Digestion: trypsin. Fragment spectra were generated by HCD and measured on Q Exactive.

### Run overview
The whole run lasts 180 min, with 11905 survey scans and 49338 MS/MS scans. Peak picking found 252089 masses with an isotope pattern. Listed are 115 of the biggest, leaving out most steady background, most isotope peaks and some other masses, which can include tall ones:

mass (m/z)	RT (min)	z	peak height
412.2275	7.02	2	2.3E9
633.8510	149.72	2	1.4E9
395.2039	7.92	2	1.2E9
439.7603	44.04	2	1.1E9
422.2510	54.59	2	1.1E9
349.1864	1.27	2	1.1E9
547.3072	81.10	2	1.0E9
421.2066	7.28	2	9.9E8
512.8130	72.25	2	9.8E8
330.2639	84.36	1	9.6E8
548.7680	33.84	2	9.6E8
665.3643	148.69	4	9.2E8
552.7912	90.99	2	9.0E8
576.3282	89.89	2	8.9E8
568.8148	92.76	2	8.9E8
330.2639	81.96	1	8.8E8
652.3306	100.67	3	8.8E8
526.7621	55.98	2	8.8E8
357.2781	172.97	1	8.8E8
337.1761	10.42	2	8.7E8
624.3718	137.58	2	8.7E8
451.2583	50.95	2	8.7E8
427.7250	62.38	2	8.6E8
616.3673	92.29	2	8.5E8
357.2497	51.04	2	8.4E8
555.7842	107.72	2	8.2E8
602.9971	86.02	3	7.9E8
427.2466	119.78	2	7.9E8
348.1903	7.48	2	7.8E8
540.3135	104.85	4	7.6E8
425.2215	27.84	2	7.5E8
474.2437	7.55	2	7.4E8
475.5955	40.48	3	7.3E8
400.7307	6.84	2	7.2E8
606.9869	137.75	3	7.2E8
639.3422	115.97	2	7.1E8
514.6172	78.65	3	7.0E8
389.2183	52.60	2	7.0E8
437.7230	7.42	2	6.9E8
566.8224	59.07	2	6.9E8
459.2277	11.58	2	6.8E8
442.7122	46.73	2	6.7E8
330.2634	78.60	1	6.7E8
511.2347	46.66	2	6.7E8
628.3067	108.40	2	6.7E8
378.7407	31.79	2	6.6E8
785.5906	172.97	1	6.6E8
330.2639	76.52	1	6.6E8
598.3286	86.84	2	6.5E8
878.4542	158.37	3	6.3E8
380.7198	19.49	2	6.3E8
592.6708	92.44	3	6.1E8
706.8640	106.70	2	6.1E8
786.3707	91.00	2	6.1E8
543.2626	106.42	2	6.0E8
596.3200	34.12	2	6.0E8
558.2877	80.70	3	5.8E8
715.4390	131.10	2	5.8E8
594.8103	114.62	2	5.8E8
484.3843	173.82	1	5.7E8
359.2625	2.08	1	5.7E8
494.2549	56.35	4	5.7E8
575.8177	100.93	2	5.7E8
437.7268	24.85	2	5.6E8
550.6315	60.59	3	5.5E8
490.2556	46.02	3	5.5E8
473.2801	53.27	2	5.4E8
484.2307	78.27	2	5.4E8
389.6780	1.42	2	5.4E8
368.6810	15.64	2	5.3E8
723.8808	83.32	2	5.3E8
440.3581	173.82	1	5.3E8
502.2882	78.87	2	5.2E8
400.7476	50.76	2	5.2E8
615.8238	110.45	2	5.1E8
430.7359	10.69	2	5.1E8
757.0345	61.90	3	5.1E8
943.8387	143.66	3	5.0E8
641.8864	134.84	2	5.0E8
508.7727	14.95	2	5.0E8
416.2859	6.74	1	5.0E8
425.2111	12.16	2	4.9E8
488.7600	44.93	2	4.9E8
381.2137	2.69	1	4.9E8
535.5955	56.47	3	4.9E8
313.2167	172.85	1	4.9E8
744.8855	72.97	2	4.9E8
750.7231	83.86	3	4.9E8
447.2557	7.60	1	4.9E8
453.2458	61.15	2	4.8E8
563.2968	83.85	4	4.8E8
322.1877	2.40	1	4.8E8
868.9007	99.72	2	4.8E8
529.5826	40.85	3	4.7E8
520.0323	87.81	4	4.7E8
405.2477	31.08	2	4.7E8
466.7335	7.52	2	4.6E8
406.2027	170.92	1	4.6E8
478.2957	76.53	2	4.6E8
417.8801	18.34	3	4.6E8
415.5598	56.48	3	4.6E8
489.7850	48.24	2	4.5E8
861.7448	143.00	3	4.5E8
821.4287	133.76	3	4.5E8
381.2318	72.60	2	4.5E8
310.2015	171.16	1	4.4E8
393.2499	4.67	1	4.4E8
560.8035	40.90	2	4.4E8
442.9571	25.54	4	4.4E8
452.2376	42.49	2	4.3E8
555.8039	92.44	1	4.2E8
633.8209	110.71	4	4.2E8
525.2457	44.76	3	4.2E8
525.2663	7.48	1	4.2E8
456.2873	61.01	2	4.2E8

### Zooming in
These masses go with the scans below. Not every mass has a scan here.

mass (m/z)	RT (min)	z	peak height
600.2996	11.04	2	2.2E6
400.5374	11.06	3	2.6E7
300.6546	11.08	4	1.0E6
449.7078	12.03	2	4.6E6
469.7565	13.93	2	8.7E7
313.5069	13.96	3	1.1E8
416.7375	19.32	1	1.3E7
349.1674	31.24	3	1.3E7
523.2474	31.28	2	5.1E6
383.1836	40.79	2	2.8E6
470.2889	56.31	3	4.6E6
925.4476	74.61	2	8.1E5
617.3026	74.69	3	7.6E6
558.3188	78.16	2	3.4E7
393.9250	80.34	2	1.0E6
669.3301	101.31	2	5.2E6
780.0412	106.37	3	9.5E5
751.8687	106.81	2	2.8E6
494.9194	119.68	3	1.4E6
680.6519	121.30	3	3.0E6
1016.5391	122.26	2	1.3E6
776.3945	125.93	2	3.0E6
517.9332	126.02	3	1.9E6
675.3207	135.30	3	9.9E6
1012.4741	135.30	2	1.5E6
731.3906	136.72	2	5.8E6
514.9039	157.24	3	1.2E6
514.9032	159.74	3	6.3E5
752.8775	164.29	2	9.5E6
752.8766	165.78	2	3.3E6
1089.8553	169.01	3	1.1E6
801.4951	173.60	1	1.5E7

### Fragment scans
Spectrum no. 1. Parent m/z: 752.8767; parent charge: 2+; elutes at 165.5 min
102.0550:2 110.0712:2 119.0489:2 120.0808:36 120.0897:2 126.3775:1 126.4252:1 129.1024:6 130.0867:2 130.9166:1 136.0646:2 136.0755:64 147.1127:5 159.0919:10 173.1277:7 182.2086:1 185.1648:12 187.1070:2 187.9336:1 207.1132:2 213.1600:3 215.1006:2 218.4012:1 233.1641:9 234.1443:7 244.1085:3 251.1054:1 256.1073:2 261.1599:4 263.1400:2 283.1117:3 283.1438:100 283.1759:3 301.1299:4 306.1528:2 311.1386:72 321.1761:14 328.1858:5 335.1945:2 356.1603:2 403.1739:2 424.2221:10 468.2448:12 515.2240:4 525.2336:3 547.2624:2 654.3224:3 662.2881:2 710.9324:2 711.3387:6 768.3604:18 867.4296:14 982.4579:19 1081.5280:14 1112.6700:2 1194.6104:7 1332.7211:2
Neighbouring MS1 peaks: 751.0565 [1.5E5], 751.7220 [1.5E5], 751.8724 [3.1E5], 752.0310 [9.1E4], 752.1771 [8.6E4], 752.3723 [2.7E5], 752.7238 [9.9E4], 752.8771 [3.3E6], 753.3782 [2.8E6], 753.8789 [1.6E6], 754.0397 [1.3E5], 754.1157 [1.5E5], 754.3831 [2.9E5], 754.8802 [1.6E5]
Annotated peaks: 147.1127: y1, 234.1443: y2, 321.1761: y3, 468.2448: y4, 654.3224: y5, 711.3387: y6, 768.3604: y7, 867.4296: y8, 982.4579: y9, 1081.5280: y10, 1194.6104: y11, 311.1386: b2, 424.2221: b3, 129.1024: y1-H2O, 130.0867: y1-NH3, 283.1438: a2, 185.1648: int IV-CO, 187.1070: int VD-CO, 213.1600: int IV, 215.1006: int VD, 233.1641: int FI-CO, 244.1085: int GW, 261.1599: int FI, 301.1299: int GGW, 328.1858: int IVD, 120.0808: immonium F, 136.0755: immonium Y, 159.0919: immonium W
Peptide: YFIVDVGGWFSSK (near certain)

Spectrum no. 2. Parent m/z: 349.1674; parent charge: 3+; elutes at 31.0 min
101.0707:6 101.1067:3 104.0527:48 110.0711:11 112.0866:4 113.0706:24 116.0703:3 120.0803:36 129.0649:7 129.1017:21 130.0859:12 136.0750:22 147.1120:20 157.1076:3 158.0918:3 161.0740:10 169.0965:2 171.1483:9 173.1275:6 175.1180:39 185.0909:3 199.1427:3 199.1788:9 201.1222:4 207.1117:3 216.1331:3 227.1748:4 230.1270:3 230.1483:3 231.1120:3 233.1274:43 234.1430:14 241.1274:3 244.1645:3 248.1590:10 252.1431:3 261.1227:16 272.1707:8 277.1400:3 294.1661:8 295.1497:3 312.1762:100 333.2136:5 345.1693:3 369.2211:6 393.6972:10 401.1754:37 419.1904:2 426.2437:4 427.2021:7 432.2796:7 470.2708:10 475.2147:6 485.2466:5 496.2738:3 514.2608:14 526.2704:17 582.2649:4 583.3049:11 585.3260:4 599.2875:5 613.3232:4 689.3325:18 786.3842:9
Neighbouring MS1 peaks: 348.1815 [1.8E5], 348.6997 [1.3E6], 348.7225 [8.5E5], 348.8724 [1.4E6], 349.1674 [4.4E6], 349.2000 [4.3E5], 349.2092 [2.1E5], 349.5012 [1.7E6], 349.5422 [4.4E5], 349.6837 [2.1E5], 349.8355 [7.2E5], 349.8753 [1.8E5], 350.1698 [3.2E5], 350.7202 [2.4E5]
Annotated peaks: 175.1180: y1, 312.1762: y2, 427.2021: y3, 526.2704: y4, 689.3325: y5, 345.1693: y5^2, 786.3842: y6, 393.6972: y6^2, 129.0649: b2, 157.1076: y1-H2O, 158.0918: y1-NH3, 294.1661: y2-H2O, 295.1497: y2-NH3, 101.0707: a2, 233.1274: int PY-CO, 261.1227: int PY, 475.2147: int PYVD, 104.0527: immonium M, 110.0711: immonium H, 112.0866: immonium R-NH3, 136.0750: immonium Y
Peptide: AGMPYVDHR (near certain)

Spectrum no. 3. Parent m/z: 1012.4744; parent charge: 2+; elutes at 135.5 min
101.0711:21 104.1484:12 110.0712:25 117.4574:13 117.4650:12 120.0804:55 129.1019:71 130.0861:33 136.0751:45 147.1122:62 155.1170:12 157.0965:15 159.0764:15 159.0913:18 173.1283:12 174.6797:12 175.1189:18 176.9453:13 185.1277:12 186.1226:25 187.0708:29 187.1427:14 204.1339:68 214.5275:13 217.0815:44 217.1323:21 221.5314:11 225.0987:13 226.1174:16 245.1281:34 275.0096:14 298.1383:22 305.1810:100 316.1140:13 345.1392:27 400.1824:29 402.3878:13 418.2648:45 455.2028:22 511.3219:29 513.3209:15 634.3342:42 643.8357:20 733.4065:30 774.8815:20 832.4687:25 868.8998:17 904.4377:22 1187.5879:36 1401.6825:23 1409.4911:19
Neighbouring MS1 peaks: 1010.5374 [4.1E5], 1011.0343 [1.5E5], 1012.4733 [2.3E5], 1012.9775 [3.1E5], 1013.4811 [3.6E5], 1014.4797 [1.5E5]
Annotated peaks: 147.1122: y1, 204.1339: y2, 305.1810: y3, 418.2648: y4, 634.3342: y6, 733.4065: y7, 832.4687: y8, 1187.5879: y11, 643.8357: y12^2, 1401.6825: y13, 774.8815: y14^2, 904.4377: y17^2, 217.0815: b2, 345.1392: b4, 129.1019: y1-H2O, 130.0861: y1-NH3, 186.1226: y2-H2O, 159.0764: int TG, 187.0708: int DA, 225.0987: int SH, 455.2028: int VSHM, 110.0712: immonium H, 120.0804: immonium F
Peptide: TDAGMFDVSHMVVTDITGK (near certain)

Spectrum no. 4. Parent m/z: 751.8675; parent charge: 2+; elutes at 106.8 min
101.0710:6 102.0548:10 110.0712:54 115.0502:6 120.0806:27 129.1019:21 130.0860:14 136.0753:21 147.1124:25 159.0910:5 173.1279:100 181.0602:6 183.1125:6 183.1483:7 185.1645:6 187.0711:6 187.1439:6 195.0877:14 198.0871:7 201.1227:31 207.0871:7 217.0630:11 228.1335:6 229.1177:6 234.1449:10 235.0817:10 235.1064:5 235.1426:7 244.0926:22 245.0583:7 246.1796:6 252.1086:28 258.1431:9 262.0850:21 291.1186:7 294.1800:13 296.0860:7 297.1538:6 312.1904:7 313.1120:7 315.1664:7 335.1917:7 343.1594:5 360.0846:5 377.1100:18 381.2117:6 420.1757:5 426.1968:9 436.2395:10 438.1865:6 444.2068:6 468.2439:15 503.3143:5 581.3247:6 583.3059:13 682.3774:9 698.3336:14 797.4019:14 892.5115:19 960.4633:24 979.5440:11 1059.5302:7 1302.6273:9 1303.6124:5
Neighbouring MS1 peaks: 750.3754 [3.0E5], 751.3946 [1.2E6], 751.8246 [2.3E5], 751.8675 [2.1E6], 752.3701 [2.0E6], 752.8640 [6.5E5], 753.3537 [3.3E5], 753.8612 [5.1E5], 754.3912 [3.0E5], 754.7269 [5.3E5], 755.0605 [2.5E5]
Annotated peaks: 147.1124: y1, 294.1800: y2, 381.2117: y3, 468.2439: y4, 581.3247: y5, 682.3774: y6, 892.5115: y8, 979.5440: y9, 262.0850: b2, 377.1100: b3, 129.1019: y1-H2O, 130.0860: y1-NH3, 198.0871: b2-CH4SO, 245.0583: b2-NH3, 313.1120: b3-CH4SO, 360.0846: b3-NH3, 312.1904: int PIT, 120.0806: immonium F
Peptide: M(+15.99)NDFSPITISSFK (near certain)

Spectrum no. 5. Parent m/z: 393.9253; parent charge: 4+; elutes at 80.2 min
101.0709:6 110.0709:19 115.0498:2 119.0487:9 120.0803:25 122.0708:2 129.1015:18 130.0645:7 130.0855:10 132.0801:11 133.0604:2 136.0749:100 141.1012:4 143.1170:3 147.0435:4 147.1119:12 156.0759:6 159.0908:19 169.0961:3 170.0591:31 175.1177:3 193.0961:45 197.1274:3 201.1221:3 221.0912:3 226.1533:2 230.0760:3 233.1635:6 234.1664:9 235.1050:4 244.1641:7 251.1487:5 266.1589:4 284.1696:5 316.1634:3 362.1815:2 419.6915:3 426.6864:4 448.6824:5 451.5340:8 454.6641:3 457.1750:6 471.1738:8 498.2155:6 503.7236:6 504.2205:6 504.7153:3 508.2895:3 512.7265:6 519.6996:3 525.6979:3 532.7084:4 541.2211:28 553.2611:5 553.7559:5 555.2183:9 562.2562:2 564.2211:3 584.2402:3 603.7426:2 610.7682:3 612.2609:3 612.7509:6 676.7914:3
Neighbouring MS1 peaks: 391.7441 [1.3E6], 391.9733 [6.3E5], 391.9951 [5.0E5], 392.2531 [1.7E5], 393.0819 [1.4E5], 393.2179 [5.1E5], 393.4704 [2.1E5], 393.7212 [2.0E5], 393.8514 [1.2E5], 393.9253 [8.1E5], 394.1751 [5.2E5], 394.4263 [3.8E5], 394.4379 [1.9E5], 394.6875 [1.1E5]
Annotated peaks: 147.1119: y1, 244.1641: y2, 419.6915: y8^2, 541.2211: y10^2, 504.2205: b9^2, 129.1015: y1-H2O, 130.0855: y1-NH3, 226.1533: y2-H2O, 532.7084: y10-NH3^2, 610.7682: y11-NH3^2, 136.0749: immonium Y
Peptide: NGYRENSEGSSM(+15.99)PK picked at isotope +1 (toss-up)

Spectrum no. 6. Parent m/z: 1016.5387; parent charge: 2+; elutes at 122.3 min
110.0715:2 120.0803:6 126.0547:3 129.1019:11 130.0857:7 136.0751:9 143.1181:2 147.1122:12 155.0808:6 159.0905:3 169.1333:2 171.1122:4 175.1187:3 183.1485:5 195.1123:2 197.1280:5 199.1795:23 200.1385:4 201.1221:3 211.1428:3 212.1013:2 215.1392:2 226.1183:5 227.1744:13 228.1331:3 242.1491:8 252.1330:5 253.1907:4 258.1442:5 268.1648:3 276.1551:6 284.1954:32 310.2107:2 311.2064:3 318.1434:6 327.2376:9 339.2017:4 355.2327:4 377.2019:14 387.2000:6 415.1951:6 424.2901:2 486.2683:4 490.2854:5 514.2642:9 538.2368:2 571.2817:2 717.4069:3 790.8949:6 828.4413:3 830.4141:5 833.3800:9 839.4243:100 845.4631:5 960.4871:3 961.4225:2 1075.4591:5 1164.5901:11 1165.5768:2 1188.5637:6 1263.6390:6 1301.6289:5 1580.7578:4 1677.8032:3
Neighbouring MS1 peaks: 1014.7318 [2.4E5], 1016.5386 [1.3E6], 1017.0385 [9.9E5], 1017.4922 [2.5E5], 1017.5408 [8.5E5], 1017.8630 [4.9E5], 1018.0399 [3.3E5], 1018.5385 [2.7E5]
Annotated peaks: 147.1122: y1, 276.1551: y2, 377.2019: y3, 490.2854: y4, 717.4069: y7, 845.4631: y8, 960.4871: y9, 1164.5901: y11, 1263.6390: y12, 790.8949: y15^2, 839.4243: y16^2, 227.1744: b2, 284.1954: b3, 355.2327: b4, 129.1019: y1-H2O, 130.0857: y1-NH3, 258.1442: y2-H2O, 828.4413: y8-NH3, 830.4141: y16-H2O^2, 199.1795: a2, 327.2376: a4, 143.1181: int IG-CO, 155.0808: int PG, 171.1122: int IG, 195.1123: int PP, 197.1280: int LT-H2O, 215.1392: int LT, 226.1183: int GAP, 228.1331: int GGL, 242.1491: int IGA, 252.1330: int PPG, 318.1434: int PGY, 339.2017: int IGAP, 415.1951: int PPGY, 514.2642: int PPGYV, 571.2817: int PPGYVG, 120.0803: immonium F, 136.0751: immonium Y
Peptide: LIGAPPGYVGFDQGGLLTEK (near certain)

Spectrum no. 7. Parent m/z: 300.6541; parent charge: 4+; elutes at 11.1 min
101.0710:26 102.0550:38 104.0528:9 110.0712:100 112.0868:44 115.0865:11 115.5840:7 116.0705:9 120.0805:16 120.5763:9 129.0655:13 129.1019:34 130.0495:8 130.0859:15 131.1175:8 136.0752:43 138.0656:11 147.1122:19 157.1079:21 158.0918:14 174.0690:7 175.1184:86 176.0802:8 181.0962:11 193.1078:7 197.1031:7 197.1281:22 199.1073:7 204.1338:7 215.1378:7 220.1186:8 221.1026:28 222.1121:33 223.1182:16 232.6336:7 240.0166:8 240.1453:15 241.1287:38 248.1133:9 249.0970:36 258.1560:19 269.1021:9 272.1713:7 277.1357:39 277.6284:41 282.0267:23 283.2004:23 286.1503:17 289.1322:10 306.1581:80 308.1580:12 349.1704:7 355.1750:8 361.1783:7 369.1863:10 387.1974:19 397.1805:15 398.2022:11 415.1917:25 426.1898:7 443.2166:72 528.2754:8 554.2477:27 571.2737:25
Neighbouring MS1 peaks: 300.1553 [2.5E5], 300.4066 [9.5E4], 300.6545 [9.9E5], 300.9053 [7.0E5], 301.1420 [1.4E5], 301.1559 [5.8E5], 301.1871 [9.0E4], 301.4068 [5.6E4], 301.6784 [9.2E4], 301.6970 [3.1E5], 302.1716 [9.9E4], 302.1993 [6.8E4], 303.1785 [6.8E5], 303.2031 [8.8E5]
Annotated peaks: 175.1184: y1, 306.1581: y2, 443.2166: y3, 222.1121: y3^2, 571.2737: y4, 258.1560: b2, 387.1974: b3, 157.1079: y1-H2O, 158.0918: y1-NH3, 289.1322: y2-NH3, 426.1898: y3-NH3, 554.2477: y4-NH3, 277.6284: y4-NH3^2, 398.2022: y6-H2O^2, 240.1453: b2-H2O, 241.1287: b2-NH3, 120.5763: b2-H2O^2, 369.1863: b3-H2O, 286.1503: int RE, 397.1805: int REE-H2O, 415.1917: int REE, 528.2754: int REEI, 101.0710: immonium Q, 102.0550: immonium E, 104.0528: immonium M, 110.0712: immonium H, 112.0868: immonium R-NH3
Peptide: TREEIQHMR (near certain)

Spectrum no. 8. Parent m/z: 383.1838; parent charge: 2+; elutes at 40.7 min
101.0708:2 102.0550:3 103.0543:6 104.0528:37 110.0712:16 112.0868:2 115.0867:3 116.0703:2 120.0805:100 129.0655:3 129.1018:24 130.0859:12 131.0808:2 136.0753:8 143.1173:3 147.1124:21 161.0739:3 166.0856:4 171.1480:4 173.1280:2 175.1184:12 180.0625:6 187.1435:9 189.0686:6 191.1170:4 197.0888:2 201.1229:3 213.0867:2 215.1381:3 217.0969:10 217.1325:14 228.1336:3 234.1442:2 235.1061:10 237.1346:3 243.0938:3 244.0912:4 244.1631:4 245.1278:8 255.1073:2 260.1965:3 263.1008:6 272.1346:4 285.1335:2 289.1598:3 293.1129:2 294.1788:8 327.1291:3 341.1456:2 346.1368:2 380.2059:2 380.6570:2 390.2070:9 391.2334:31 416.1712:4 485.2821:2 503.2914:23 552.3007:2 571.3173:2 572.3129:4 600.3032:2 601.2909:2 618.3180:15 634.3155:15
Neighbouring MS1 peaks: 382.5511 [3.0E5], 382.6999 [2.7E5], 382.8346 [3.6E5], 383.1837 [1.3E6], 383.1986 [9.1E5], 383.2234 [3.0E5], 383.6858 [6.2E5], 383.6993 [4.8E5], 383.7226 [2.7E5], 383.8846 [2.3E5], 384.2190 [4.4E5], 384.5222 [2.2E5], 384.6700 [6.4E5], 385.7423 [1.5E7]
Annotated peaks: 147.1124: y1, 294.1788: y2, 391.2334: y3, 634.3155: y6, 189.0686: b2, 129.1018: y1-H2O, 130.0859: y1-NH3, 161.0739: a2, 101.0708: int GA-CO, 129.0655: int GA, 213.0867: int DP, 217.1325: int PF-CO, 244.0912: int GAD, 245.1278: int PF, 341.1456: int GADP, 104.0528: immonium M, 120.0805: immonium F
Peptide: MGADPFK (near certain)

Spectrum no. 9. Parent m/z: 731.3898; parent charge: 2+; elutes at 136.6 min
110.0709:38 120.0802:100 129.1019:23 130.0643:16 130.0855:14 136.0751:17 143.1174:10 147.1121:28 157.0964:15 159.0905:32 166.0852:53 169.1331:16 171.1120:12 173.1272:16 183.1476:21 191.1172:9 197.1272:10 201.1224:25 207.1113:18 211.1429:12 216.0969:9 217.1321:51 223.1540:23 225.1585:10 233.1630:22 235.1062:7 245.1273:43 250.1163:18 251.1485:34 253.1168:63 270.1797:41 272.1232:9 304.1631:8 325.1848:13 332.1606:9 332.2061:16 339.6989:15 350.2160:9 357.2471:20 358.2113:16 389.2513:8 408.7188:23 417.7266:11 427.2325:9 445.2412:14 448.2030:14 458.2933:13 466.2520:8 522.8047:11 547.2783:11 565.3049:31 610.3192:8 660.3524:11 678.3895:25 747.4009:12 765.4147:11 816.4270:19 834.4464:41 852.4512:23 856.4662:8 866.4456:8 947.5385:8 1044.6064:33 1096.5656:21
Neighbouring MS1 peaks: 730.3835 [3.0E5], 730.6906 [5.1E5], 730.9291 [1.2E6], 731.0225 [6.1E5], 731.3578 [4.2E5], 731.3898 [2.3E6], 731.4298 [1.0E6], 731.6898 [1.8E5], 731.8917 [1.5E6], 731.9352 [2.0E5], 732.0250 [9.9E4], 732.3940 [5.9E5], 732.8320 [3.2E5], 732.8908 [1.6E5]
Annotated peaks: no assignments
Peptide: none found

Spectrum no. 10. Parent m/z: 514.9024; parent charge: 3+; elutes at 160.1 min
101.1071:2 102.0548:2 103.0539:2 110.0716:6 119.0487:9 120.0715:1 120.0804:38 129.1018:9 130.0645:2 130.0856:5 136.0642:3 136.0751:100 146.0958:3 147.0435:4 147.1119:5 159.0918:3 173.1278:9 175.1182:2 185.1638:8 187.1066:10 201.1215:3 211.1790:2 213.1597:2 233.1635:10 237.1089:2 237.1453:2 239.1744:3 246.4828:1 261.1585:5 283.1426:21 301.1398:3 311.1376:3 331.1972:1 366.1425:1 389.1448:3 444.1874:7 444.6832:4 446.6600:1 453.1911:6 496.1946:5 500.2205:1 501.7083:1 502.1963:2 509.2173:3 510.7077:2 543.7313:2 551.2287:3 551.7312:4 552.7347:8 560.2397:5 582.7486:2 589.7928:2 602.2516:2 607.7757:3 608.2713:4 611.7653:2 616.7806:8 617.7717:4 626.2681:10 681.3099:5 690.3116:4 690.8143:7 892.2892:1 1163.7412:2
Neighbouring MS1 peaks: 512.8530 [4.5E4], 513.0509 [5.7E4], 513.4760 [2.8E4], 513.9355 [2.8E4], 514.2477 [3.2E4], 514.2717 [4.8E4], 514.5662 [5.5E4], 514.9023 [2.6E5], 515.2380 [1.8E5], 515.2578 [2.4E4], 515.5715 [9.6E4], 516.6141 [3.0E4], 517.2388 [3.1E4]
Annotated peaks: 147.1119: y1, 510.7077: y9^2, 560.2397: y10^2, 616.7806: y11^2, 690.3116: y12^2, 311.1376: b2, 129.1018: y1-H2O, 130.0856: y1-NH3, 502.1963: y9-NH3^2, 551.2287: y10-H2O^2, 551.7312: y10-NH3^2, 607.7757: y11-H2O^2, 608.2713: y11-NH3^2, 681.3099: y12-H2O^2, 283.1426: a2, 185.1638: int IV-CO, 213.1597: int IV, 233.1635: int FI-CO, 261.1585: int FI, 101.1071: immonium K, 120.0804: immonium F, 136.0751: immonium Y, 159.0918: immonium W
Peptide: YFIVDVGGWFSSK with a calcium ion in place of two protons (+37.947 Da) (unlocalised) (long shot)

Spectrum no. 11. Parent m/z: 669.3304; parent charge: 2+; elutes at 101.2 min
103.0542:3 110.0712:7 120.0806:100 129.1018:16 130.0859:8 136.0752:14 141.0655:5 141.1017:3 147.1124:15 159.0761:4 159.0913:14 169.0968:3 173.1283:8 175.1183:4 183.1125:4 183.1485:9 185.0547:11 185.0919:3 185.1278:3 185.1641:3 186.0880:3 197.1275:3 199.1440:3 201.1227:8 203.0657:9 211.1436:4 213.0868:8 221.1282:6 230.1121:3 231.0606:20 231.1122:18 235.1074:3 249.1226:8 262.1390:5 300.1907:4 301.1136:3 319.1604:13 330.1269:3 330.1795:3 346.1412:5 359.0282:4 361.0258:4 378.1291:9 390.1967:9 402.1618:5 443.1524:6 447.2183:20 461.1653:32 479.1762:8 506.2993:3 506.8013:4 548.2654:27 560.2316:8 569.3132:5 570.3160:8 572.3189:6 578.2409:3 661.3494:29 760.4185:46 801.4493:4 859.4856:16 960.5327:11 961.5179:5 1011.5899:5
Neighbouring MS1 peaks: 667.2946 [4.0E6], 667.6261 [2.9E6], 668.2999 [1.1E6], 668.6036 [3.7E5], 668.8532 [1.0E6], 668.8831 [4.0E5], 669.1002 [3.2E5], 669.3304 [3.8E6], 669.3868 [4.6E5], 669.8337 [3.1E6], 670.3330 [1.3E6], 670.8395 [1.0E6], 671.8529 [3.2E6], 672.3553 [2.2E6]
Annotated peaks: 147.1124: y1, 262.1390: y2, 319.1604: y3, 390.1967: y4, 447.2183: y5, 548.2654: y6, 661.3494: y7, 760.4185: y8, 859.4856: y9, 960.5327: y10, 231.0606: b2, 378.1291: b3, 479.1762: b4, 578.2409: b5, 129.1018: y1-H2O, 130.0859: y1-NH3, 461.1653: b4-H2O, 560.2316: b5-H2O, 203.0657: a2, 141.0655: int TG-H2O, 159.0761: int TG, 173.1283: int TV-CO, 183.1125: int TV-H2O, 186.0880: int GAG, 199.1440: int VV, 201.1227: int TV, 221.1282: int FT-CO, 230.1121: int TGA, 231.1122: int FT-H2O, 249.1226: int FT, 300.1907: int TVV, 301.1136: int GAGD, 120.0806: immonium F
Peptide: DDFTVVLTGAGDK (near certain)

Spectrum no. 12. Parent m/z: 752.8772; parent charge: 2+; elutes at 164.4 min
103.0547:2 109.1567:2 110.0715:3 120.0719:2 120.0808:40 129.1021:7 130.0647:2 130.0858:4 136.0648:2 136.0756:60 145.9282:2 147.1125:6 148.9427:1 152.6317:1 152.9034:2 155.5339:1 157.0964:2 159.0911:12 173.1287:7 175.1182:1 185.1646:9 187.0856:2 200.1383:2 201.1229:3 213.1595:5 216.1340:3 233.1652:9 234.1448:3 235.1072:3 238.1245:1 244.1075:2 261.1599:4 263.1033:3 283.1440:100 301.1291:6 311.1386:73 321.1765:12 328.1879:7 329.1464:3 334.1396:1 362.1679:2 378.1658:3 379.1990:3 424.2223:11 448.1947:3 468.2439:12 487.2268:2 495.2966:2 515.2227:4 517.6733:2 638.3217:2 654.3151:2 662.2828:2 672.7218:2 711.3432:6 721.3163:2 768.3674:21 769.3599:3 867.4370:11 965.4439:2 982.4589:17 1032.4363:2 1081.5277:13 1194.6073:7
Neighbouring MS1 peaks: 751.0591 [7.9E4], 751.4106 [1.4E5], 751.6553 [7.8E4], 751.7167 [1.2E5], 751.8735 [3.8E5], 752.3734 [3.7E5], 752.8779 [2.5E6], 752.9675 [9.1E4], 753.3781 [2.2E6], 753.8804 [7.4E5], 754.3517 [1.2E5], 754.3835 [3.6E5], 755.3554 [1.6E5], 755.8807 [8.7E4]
The same precursor as scan 1. Shared peaks include that scan's y4, y5, y6, y7, y8, y9, y10 and y11.
Annotated peaks: 147.1125: y1, 234.1448: y2, 321.1765: y3, 468.2439: y4, 654.3151: y5, 711.3432: y6, 768.3674: y7, 867.4370: y8, 982.4589: y9, 1081.5277: y10, 1194.6073: y11, 311.1386: b2, 424.2223: b3, 638.3217: b5, 129.1021: y1-H2O, 130.0858: y1-NH3, 216.1340: y2-H2O, 965.4439: y9-NH3, 283.1440: a2, 157.0964: int VG, 185.1646: int IV-CO, 213.1595: int IV, 233.1652: int FI-CO, 235.1072: int FS, 244.1075: int GW, 261.1599: int FI, 301.1291: int GGW, 328.1879: int IVD, 329.1464: int DVGG, 448.1947: int GGWF, 120.0808: immonium F, 136.0756: immonium Y, 159.0911: immonium W
Peptide: YFIVDVGGWFSSK (near certain)

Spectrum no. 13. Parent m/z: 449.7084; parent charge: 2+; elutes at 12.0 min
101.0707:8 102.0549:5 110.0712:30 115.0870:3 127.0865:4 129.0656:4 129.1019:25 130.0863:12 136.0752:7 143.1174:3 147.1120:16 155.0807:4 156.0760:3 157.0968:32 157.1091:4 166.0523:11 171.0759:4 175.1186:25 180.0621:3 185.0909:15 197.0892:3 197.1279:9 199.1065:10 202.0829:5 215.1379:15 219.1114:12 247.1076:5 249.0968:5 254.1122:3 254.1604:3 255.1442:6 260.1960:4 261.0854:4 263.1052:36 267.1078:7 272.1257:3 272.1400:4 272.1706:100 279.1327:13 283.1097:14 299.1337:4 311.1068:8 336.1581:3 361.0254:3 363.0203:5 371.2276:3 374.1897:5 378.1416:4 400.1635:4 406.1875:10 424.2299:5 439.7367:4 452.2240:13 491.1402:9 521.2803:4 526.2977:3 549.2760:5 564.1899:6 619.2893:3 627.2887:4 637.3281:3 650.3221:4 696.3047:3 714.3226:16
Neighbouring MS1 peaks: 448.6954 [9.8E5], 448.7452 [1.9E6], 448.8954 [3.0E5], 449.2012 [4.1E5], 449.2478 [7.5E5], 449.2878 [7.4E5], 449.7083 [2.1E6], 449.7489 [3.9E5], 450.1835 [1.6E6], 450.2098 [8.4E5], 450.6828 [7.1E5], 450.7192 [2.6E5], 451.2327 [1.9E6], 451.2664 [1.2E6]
Annotated peaks: 166.0523: y1, 263.1052: y2, 400.1635: y3, 627.2887: y5, 714.3226: y6, 406.1875: y7^2, 185.0909: b2, 272.1257: b3, 102.0549: y1-CH4SO, 199.1065: y2-CH4SO, 650.3221: y6-CH4SO, 696.3047: y6-H2O, 374.1897: y7-CH4SO^2, 254.1122: b3-H2O, 157.0968: a2, 299.1337: int PSN, 452.2240: int SNLH, 549.2760: int PSNLH, 110.0712: immonium H
Peptide: SPSNLHPM(+15.99) (near certain)

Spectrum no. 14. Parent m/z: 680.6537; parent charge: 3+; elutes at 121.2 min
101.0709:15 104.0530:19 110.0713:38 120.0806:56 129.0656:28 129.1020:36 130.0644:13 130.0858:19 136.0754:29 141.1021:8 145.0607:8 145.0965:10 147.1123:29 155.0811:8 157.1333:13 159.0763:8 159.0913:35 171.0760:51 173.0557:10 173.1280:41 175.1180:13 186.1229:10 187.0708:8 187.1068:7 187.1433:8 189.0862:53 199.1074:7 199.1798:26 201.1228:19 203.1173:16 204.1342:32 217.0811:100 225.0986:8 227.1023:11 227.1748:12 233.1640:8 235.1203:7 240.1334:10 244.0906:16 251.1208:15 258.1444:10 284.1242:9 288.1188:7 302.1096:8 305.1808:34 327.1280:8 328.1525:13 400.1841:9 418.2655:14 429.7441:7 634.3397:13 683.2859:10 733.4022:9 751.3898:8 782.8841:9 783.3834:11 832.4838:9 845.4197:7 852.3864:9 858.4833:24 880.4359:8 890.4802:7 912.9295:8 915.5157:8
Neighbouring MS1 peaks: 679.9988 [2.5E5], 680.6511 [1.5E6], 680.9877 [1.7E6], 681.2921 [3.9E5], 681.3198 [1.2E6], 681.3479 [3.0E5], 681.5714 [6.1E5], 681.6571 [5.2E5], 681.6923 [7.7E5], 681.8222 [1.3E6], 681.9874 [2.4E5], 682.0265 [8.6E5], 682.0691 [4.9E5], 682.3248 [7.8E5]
Against scan 3, this peptide measures about 16.01 Da heavier. Recurring here: that scan's b2, y1, y2, y3, y4, y6, y7 and y8. Shifted by that mass, divided by the ion's charge: scan 3's y14^2 to 782.8841.
Annotated peaks: 147.1123: y1, 204.1342: y2, 305.1808: y3, 418.2655: y4, 634.3397: y6, 733.4022: y7, 832.4838: y8, 782.8841: y14^2, 217.0811: b2, 288.1188: b3, 129.1020: y1-H2O, 130.0858: y1-NH3, 186.1229: y2-H2O, 187.1068: y2-NH3, 201.1228: y4-NH3^2, 258.1444: y5-H2O^2, 915.5157: y9-CH4SO, 327.1280: b4-H2O, 189.0862: a2, 101.0709: int AG-CO, 129.0656: int AG, 159.0763: int TG, 187.0708: int DA, 225.0986: int SH, 244.0906: int DAG, 104.0530: immonium M, 110.0713: immonium H, 120.0806: immonium F, 783.3834: y14^2 13C
Peptide: TDAGMFDVSHM(+15.99)VVTDITGK (very likely); else TDAGM(+15.99)FDVSHMVVTDITGK (long shot)
Localization is not certain.

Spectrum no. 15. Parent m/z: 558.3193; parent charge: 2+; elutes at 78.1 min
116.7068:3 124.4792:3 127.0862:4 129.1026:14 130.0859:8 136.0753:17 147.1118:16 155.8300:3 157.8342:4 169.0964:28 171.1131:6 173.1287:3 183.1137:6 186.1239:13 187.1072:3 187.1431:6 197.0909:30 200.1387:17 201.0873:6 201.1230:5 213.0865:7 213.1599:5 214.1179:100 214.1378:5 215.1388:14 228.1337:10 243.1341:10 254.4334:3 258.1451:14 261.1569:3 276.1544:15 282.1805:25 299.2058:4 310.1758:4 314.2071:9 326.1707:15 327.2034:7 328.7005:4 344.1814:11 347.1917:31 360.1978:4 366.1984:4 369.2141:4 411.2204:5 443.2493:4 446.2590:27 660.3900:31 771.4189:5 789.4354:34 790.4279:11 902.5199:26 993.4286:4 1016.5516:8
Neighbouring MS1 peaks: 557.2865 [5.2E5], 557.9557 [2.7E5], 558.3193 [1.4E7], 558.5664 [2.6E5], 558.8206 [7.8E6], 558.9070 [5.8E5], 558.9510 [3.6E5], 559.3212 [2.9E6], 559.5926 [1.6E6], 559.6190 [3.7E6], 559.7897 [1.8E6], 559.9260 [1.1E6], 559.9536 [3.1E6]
Annotated peaks: 147.1118: y1, 276.1544: y2, 347.1917: y3, 446.2590: y4, 660.3900: y6, 789.4354: y7, 902.5199: y8, 1016.5516: y9, 214.1179: b2, 327.2034: b3, 129.1026: y1-H2O, 130.0859: y1-NH3, 258.1451: y2-H2O, 771.4189: y7-H2O, 443.2493: y8-NH3^2, 197.0909: b2-NH3, 310.1758: b3-NH3, 186.1239: a2, 299.2058: a3, 171.1131: int VA, 187.1431: int TI-CO, 200.1387: int NI-CO, 201.0873: int AE, 213.1599: int IV, 215.1388: int TI, 228.1337: int NI, 243.1341: int IE, 314.2071: int TIV, 326.1707: int IET-H2O, 344.1814: int IET
Peptide: VNIETIVAEK (near certain)

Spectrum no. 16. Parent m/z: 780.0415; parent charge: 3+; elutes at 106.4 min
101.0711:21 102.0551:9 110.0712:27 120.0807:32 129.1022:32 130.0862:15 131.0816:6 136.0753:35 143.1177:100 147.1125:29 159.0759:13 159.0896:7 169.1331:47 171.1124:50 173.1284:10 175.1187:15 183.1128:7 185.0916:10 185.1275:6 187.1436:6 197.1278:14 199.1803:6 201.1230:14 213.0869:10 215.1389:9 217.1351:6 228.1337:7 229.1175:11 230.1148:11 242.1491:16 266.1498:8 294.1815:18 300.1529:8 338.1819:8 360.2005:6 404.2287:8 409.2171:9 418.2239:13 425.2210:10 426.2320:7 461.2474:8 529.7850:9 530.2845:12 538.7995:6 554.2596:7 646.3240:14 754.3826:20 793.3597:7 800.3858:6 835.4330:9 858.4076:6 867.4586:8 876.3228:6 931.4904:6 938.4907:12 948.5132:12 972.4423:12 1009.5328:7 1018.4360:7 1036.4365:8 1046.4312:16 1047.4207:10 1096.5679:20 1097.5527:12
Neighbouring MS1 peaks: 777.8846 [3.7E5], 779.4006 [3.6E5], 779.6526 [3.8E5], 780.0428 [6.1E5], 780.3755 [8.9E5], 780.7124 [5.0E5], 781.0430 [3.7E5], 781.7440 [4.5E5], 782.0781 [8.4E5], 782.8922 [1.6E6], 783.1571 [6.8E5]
Annotated peaks: 147.1125: y1, 294.1815: y2, 425.2210: y3, 554.2596: y4, 754.3826: y6, 867.4586: y7, 938.4907: y8, 1009.5328: y9, 1096.5679: y10, 171.1124: b2, 300.1529: b3, 1046.4312: b9, 129.1022: y1-H2O, 130.0862: y1-NH3, 461.2474: y8-NH3^2, 143.1177: a2, 1018.4360: a9, 131.0816: int SA-CO, 159.0759: int SA, 169.1331: int PV-CO, 173.1284: int TV-CO, 183.1128: int TV-H2O, 185.1275: int AL, 187.1436: int LT-CO, 197.1278: int PV, 201.1230: int TV, 215.1389: int LT, 229.1175: int VE, 230.1148: int SAA, 426.2320: int PVSAA, 101.0711: immonium Q, 102.0551: immonium E, 110.0712: immonium H, 120.0807: immonium F, 136.0753: immonium Y
Peptide: AVETYQHGC(+57.02)PVSAALTVEMFK (near certain)

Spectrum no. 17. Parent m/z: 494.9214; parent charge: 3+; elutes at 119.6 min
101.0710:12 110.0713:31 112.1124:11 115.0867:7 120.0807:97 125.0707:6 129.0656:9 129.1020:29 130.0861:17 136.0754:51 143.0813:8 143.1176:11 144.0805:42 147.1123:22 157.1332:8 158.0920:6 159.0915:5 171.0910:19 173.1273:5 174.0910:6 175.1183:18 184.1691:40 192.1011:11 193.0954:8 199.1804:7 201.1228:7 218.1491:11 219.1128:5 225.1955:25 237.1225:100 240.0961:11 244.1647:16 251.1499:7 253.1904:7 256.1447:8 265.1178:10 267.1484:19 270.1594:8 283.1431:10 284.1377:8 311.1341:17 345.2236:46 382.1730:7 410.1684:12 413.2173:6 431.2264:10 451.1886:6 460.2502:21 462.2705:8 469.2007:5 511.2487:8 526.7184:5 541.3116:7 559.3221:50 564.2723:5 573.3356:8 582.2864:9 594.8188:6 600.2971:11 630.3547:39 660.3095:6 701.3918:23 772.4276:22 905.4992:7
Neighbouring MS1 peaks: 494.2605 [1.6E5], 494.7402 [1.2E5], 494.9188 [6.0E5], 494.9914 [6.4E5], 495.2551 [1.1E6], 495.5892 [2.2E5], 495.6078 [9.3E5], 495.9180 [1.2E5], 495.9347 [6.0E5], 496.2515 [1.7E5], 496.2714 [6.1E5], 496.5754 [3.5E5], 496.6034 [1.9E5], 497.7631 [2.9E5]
Annotated peaks: 147.1123: y1, 218.1491: y2, 462.2705: y4, 559.3221: y5, 265.1178: b2, 129.1020: y1-H2O, 130.0861: y1-NH3, 201.1228: y2-NH3, 237.1225: a2, 410.1684: int FFD, 413.2173: int PPFA, 110.0713: immonium H, 120.0807: immonium F, 136.0754: immonium Y
Peptide: TYFFDLHPPFAK (very likely)

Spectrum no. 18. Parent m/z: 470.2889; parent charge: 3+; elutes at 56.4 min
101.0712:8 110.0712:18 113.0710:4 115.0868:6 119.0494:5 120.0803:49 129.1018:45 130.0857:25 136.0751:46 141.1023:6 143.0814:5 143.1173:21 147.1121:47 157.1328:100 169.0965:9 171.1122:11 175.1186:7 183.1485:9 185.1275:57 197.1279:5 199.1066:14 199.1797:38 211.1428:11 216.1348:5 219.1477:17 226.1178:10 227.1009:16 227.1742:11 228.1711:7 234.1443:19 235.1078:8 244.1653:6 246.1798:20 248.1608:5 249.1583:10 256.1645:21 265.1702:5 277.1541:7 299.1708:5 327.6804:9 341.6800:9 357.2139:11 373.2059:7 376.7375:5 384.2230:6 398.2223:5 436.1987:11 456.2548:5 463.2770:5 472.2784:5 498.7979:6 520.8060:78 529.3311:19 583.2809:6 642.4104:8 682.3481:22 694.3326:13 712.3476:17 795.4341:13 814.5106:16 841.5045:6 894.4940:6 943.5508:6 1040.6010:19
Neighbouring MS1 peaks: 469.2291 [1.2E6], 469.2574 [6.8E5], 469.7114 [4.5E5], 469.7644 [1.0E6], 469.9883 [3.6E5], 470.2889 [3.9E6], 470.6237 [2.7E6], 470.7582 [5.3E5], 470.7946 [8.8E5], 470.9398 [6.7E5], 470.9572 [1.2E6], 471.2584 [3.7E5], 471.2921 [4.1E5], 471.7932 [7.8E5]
Annotated peaks: 147.1121: y1, 246.1798: y2, 814.5106: y7, 943.5508: y8, 472.2784: y8^2, 1040.6010: y9, 520.8060: y9^2, 185.1275: b2, 256.1645: b3, 129.1018: y1-H2O, 130.0857: y1-NH3, 463.2770: y8-H2O^2, 157.1328: a2, 228.1711: a3, 456.2548: int GK(+57.02)NV, 583.2809: int PEGK(+57.02)N, 682.3481: int PEGK(+57.02)NV
Peptide: LAAIPEGK(+57.02)NVIVK (likely)

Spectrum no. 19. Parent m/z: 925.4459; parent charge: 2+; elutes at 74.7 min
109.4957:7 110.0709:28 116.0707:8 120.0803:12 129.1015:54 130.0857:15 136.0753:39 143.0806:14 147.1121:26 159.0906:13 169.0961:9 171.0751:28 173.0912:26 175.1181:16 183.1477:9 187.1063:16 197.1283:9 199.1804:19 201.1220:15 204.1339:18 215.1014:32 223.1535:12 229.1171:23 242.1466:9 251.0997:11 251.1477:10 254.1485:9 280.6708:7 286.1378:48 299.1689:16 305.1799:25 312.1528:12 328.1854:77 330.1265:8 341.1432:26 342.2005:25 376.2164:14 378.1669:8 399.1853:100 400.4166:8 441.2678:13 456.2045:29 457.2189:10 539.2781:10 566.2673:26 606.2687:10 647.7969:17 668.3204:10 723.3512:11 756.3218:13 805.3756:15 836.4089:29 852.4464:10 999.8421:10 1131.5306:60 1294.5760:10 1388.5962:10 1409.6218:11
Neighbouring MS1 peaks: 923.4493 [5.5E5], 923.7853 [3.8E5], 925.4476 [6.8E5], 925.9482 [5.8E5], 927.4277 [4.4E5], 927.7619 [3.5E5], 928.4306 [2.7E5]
Annotated peaks: 147.1121: y1, 204.1339: y2, 305.1799: y3, 376.2164: y4, 539.2781: y5, 668.3204: y6, 805.3756: y7, 1131.5306: y10, 566.2673: y10^2, 647.7969: y11^2, 1409.6218: y12, 215.1014: b2, 328.1854: b3, 441.2678: b4, 129.1015: y1-H2O, 130.0857: y1-NH3, 1294.5760: b11-NH3, 187.1063: a2, 342.2005: int DII, 756.3218: int PTQHEY, 110.0709: immonium H, 136.0753: immonium Y
Peptide: VDIIDYPTQHEYATGK (near certain)

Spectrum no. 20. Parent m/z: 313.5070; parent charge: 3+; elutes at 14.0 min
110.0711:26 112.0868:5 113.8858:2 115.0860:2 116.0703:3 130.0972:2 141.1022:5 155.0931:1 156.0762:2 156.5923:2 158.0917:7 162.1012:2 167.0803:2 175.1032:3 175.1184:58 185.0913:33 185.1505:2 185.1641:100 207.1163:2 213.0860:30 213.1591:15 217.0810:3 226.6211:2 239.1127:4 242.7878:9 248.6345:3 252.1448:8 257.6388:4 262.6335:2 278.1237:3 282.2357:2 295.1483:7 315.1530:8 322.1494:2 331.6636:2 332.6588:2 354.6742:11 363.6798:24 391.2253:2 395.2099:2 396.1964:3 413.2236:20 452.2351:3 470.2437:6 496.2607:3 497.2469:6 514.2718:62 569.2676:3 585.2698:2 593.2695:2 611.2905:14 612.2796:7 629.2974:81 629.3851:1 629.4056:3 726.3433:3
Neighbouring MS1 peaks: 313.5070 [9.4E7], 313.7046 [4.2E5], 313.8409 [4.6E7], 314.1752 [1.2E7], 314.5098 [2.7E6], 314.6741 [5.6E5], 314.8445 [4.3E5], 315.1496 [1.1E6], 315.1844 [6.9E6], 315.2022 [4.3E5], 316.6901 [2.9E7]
Annotated peaks: 175.1184: y1, 156.5923: y2^2, 413.2236: y3, 207.1163: y3^2, 514.2718: y4, 257.6388: y4^2, 629.2974: y5, 315.1530: y5^2, 363.6798: y6^2, 242.7878: y6^3, 213.1591: b2, 158.0917: y1-NH3, 295.1483: y2-NH3, 395.2099: y3-H2O, 396.1964: y3-NH3, 496.2607: y4-H2O, 497.2469: y4-NH3, 248.6345: y4-H2O^2, 611.2905: y5-H2O, 354.6742: y6-H2O^2, 185.1641: a2, 185.0913: int PD-CO, 213.0860: int PD, 217.0810: int DT, 239.1127: int TH, 110.0711: immonium H, 112.0868: immonium R-NH3
Peptide: VLPDTTHR (near certain)

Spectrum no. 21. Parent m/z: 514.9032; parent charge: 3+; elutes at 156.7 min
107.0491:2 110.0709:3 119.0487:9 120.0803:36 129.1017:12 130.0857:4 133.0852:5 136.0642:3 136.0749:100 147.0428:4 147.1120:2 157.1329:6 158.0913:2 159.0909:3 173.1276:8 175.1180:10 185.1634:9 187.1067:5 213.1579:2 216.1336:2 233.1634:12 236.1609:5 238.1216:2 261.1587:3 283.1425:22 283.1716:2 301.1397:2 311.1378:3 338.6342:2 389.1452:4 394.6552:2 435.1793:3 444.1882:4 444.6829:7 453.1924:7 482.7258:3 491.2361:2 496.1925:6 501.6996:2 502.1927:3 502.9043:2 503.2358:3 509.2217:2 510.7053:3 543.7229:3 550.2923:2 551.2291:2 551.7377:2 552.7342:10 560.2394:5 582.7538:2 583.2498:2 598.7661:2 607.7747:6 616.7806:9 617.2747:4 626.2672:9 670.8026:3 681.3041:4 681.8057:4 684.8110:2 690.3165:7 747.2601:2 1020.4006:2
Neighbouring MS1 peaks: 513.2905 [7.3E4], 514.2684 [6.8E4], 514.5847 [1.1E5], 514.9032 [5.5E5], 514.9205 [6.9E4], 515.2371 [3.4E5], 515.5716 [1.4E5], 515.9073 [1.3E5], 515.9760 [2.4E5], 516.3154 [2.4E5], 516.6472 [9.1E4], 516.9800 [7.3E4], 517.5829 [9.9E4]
Annotated peaks: 147.1120: y1, 1020.4006: y9, 510.7053: y9^2, 560.2394: y10^2, 616.7806: y11^2, 690.3165: y12^2, 311.1378: b2, 129.1017: y1-H2O, 130.0857: y1-NH3, 216.1336: y2-H2O, 501.6996: y9-H2O^2, 502.1927: y9-NH3^2, 551.2291: y10-H2O^2, 607.7747: y11-H2O^2, 681.3041: y12-H2O^2, 681.8057: y12-NH3^2, 283.1425: a2, 509.2217: p-NH3^3, 185.1634: int IV-CO, 213.1579: int IV, 233.1634: int FI-CO, 261.1587: int FI, 120.0803: immonium F, 136.0749: immonium Y, 159.0909: immonium W
Peptide: YFIVDVGGWFSSK and a calcium ion in place of two protons (+37.947 Da), position not fixed by the fragments (long shot)

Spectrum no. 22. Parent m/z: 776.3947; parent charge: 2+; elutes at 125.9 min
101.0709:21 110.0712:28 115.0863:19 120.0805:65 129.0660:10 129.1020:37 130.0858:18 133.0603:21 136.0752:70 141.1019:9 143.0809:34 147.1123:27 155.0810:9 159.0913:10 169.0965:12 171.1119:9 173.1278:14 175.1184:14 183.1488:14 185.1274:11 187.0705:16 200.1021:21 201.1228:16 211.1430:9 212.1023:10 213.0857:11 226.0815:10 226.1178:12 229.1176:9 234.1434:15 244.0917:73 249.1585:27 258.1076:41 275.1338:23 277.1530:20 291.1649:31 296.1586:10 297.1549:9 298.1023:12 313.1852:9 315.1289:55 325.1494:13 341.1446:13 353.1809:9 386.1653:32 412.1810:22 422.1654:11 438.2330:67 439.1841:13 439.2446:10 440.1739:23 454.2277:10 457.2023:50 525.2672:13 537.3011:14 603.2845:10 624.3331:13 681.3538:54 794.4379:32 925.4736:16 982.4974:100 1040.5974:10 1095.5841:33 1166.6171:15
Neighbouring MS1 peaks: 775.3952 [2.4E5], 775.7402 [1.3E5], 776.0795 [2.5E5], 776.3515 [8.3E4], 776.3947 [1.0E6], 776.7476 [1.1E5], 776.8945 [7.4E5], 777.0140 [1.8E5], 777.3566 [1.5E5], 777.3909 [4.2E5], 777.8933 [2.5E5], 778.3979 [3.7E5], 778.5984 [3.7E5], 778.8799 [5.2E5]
Annotated peaks: 147.1123: y1, 234.1434: y2, 291.1649: y3, 438.2330: y4, 537.3011: y5, 624.3331: y6, 681.3538: y7, 794.4379: y8, 925.4736: y9, 982.4974: y10, 1095.5841: y11, 1166.6171: y12, 143.0809: b2, 258.1076: b3, 386.1653: b4, 457.2023: b5, 129.1020: y1-H2O, 130.0858: y1-NH3, 440.1739: b5-NH3, 115.0863: a2, 171.1119: int IG, 185.1274: int AI, 187.0705: int AD, 200.1021: int QA, 244.0917: int DQ, 313.1852: int QAI, 315.1289: int ADQ, 101.0709: immonium Q, 120.0805: immonium F
Peptide: AADQAIGMIGSVFGSK (near certain)

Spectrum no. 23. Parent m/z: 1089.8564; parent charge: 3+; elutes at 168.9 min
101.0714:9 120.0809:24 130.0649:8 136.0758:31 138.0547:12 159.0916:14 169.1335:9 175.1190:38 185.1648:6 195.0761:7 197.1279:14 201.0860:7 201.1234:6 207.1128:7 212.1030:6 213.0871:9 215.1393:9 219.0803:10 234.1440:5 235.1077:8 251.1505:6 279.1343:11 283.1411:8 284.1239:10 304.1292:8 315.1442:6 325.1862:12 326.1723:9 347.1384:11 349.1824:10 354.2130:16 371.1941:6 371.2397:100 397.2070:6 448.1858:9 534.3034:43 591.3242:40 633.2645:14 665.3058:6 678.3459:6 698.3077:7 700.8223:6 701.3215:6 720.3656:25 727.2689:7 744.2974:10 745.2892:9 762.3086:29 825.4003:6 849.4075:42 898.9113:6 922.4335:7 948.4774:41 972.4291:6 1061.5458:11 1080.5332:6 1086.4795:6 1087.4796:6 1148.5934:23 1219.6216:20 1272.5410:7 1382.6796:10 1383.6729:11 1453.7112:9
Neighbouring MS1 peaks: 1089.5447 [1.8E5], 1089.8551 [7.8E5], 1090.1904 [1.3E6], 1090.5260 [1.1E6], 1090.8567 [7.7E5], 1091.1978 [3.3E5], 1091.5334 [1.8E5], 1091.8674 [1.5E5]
Annotated peaks: 175.1190: y1, 371.2397: y3, 534.3034: y4, 591.3242: y5, 720.3656: y6, 849.4075: y7, 948.4774: y8, 1148.5934: y10, 1219.6216: y11, 219.0803: b2, 347.1384: b3, 448.1858: b4, 633.2645: b6, 762.3086: b7, 1086.4795: b10, 354.2130: y3-NH3, 283.1411: b3-CH4SO, 698.3077: b7-CH4SO, 744.2974: b7-H2O, 745.2892: b7-NH3, 169.1335: int PV-CO, 197.1279: int PV, 201.0860: int AE, 201.1234: int SL, 207.1128: int AY-CO, 215.1393: int TL, 235.1077: int AY, 315.1442: int WGA, 325.1862: int PLN, 101.0714: immonium Q, 136.0758: immonium Y, 159.0916: immonium W, 1087.4796: b10 13C
Peptide: AM(+15.99)QTGQEPLNWGAAETLAYASLVEEGYPVR (near certain)

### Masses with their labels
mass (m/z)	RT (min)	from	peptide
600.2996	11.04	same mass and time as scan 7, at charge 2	TREEIQHMR
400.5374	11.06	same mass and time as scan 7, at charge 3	TREEIQHMR
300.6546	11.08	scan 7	TREEIQHMR
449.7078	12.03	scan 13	SPSNLHPM(+15.99)
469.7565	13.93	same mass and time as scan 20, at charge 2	VLPDTTHR
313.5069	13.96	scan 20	VLPDTTHR
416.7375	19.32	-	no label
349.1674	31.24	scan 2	AGMPYVDHR
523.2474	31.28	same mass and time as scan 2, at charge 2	AGMPYVDHR
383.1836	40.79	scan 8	MGADPFK
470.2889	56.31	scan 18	LAAIPEGK(+57.02)NVIVK (uncertain)
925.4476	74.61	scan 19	VDIIDYPTQHEYATGK
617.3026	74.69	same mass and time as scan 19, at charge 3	VDIIDYPTQHEYATGK
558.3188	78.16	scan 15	VNIETIVAEK
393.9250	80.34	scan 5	NGYRENSEGSSM(+15.99)PK picked at isotope +1 (uncertain)
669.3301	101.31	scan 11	DDFTVVLTGAGDK
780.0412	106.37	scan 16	AVETYQHGC(+57.02)PVSAALTVEMFK
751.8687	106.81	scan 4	M(+15.99)NDFSPITISSFK
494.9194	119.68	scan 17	TYFFDLHPPFAK
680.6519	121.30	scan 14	TDAGMFDVSHM(+15.99)VVTDITGK (site uncertain)
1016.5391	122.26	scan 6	LIGAPPGYVGFDQGGLLTEK
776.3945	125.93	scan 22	AADQAIGMIGSVFGSK
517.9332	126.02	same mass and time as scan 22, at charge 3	AADQAIGMIGSVFGSK
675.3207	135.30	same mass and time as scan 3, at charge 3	TDAGMFDVSHMVVTDITGK
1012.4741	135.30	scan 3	TDAGMFDVSHMVVTDITGK
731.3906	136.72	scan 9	no label
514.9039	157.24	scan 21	YFIVDVGGWFSSK + a calcium ion in place of two protons (+37.947 Da) (site open) (only a guess)
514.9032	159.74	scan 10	YFIVDVGGWFSSK plus a calcium ion in place of two protons (+37.947 Da), site not determined (only a guess)
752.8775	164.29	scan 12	YFIVDVGGWFSSK
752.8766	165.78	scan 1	YFIVDVGGWFSSK
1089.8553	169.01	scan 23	AM(+15.99)QTGQEPLNWGAAETLAYASLVEEGYPVR
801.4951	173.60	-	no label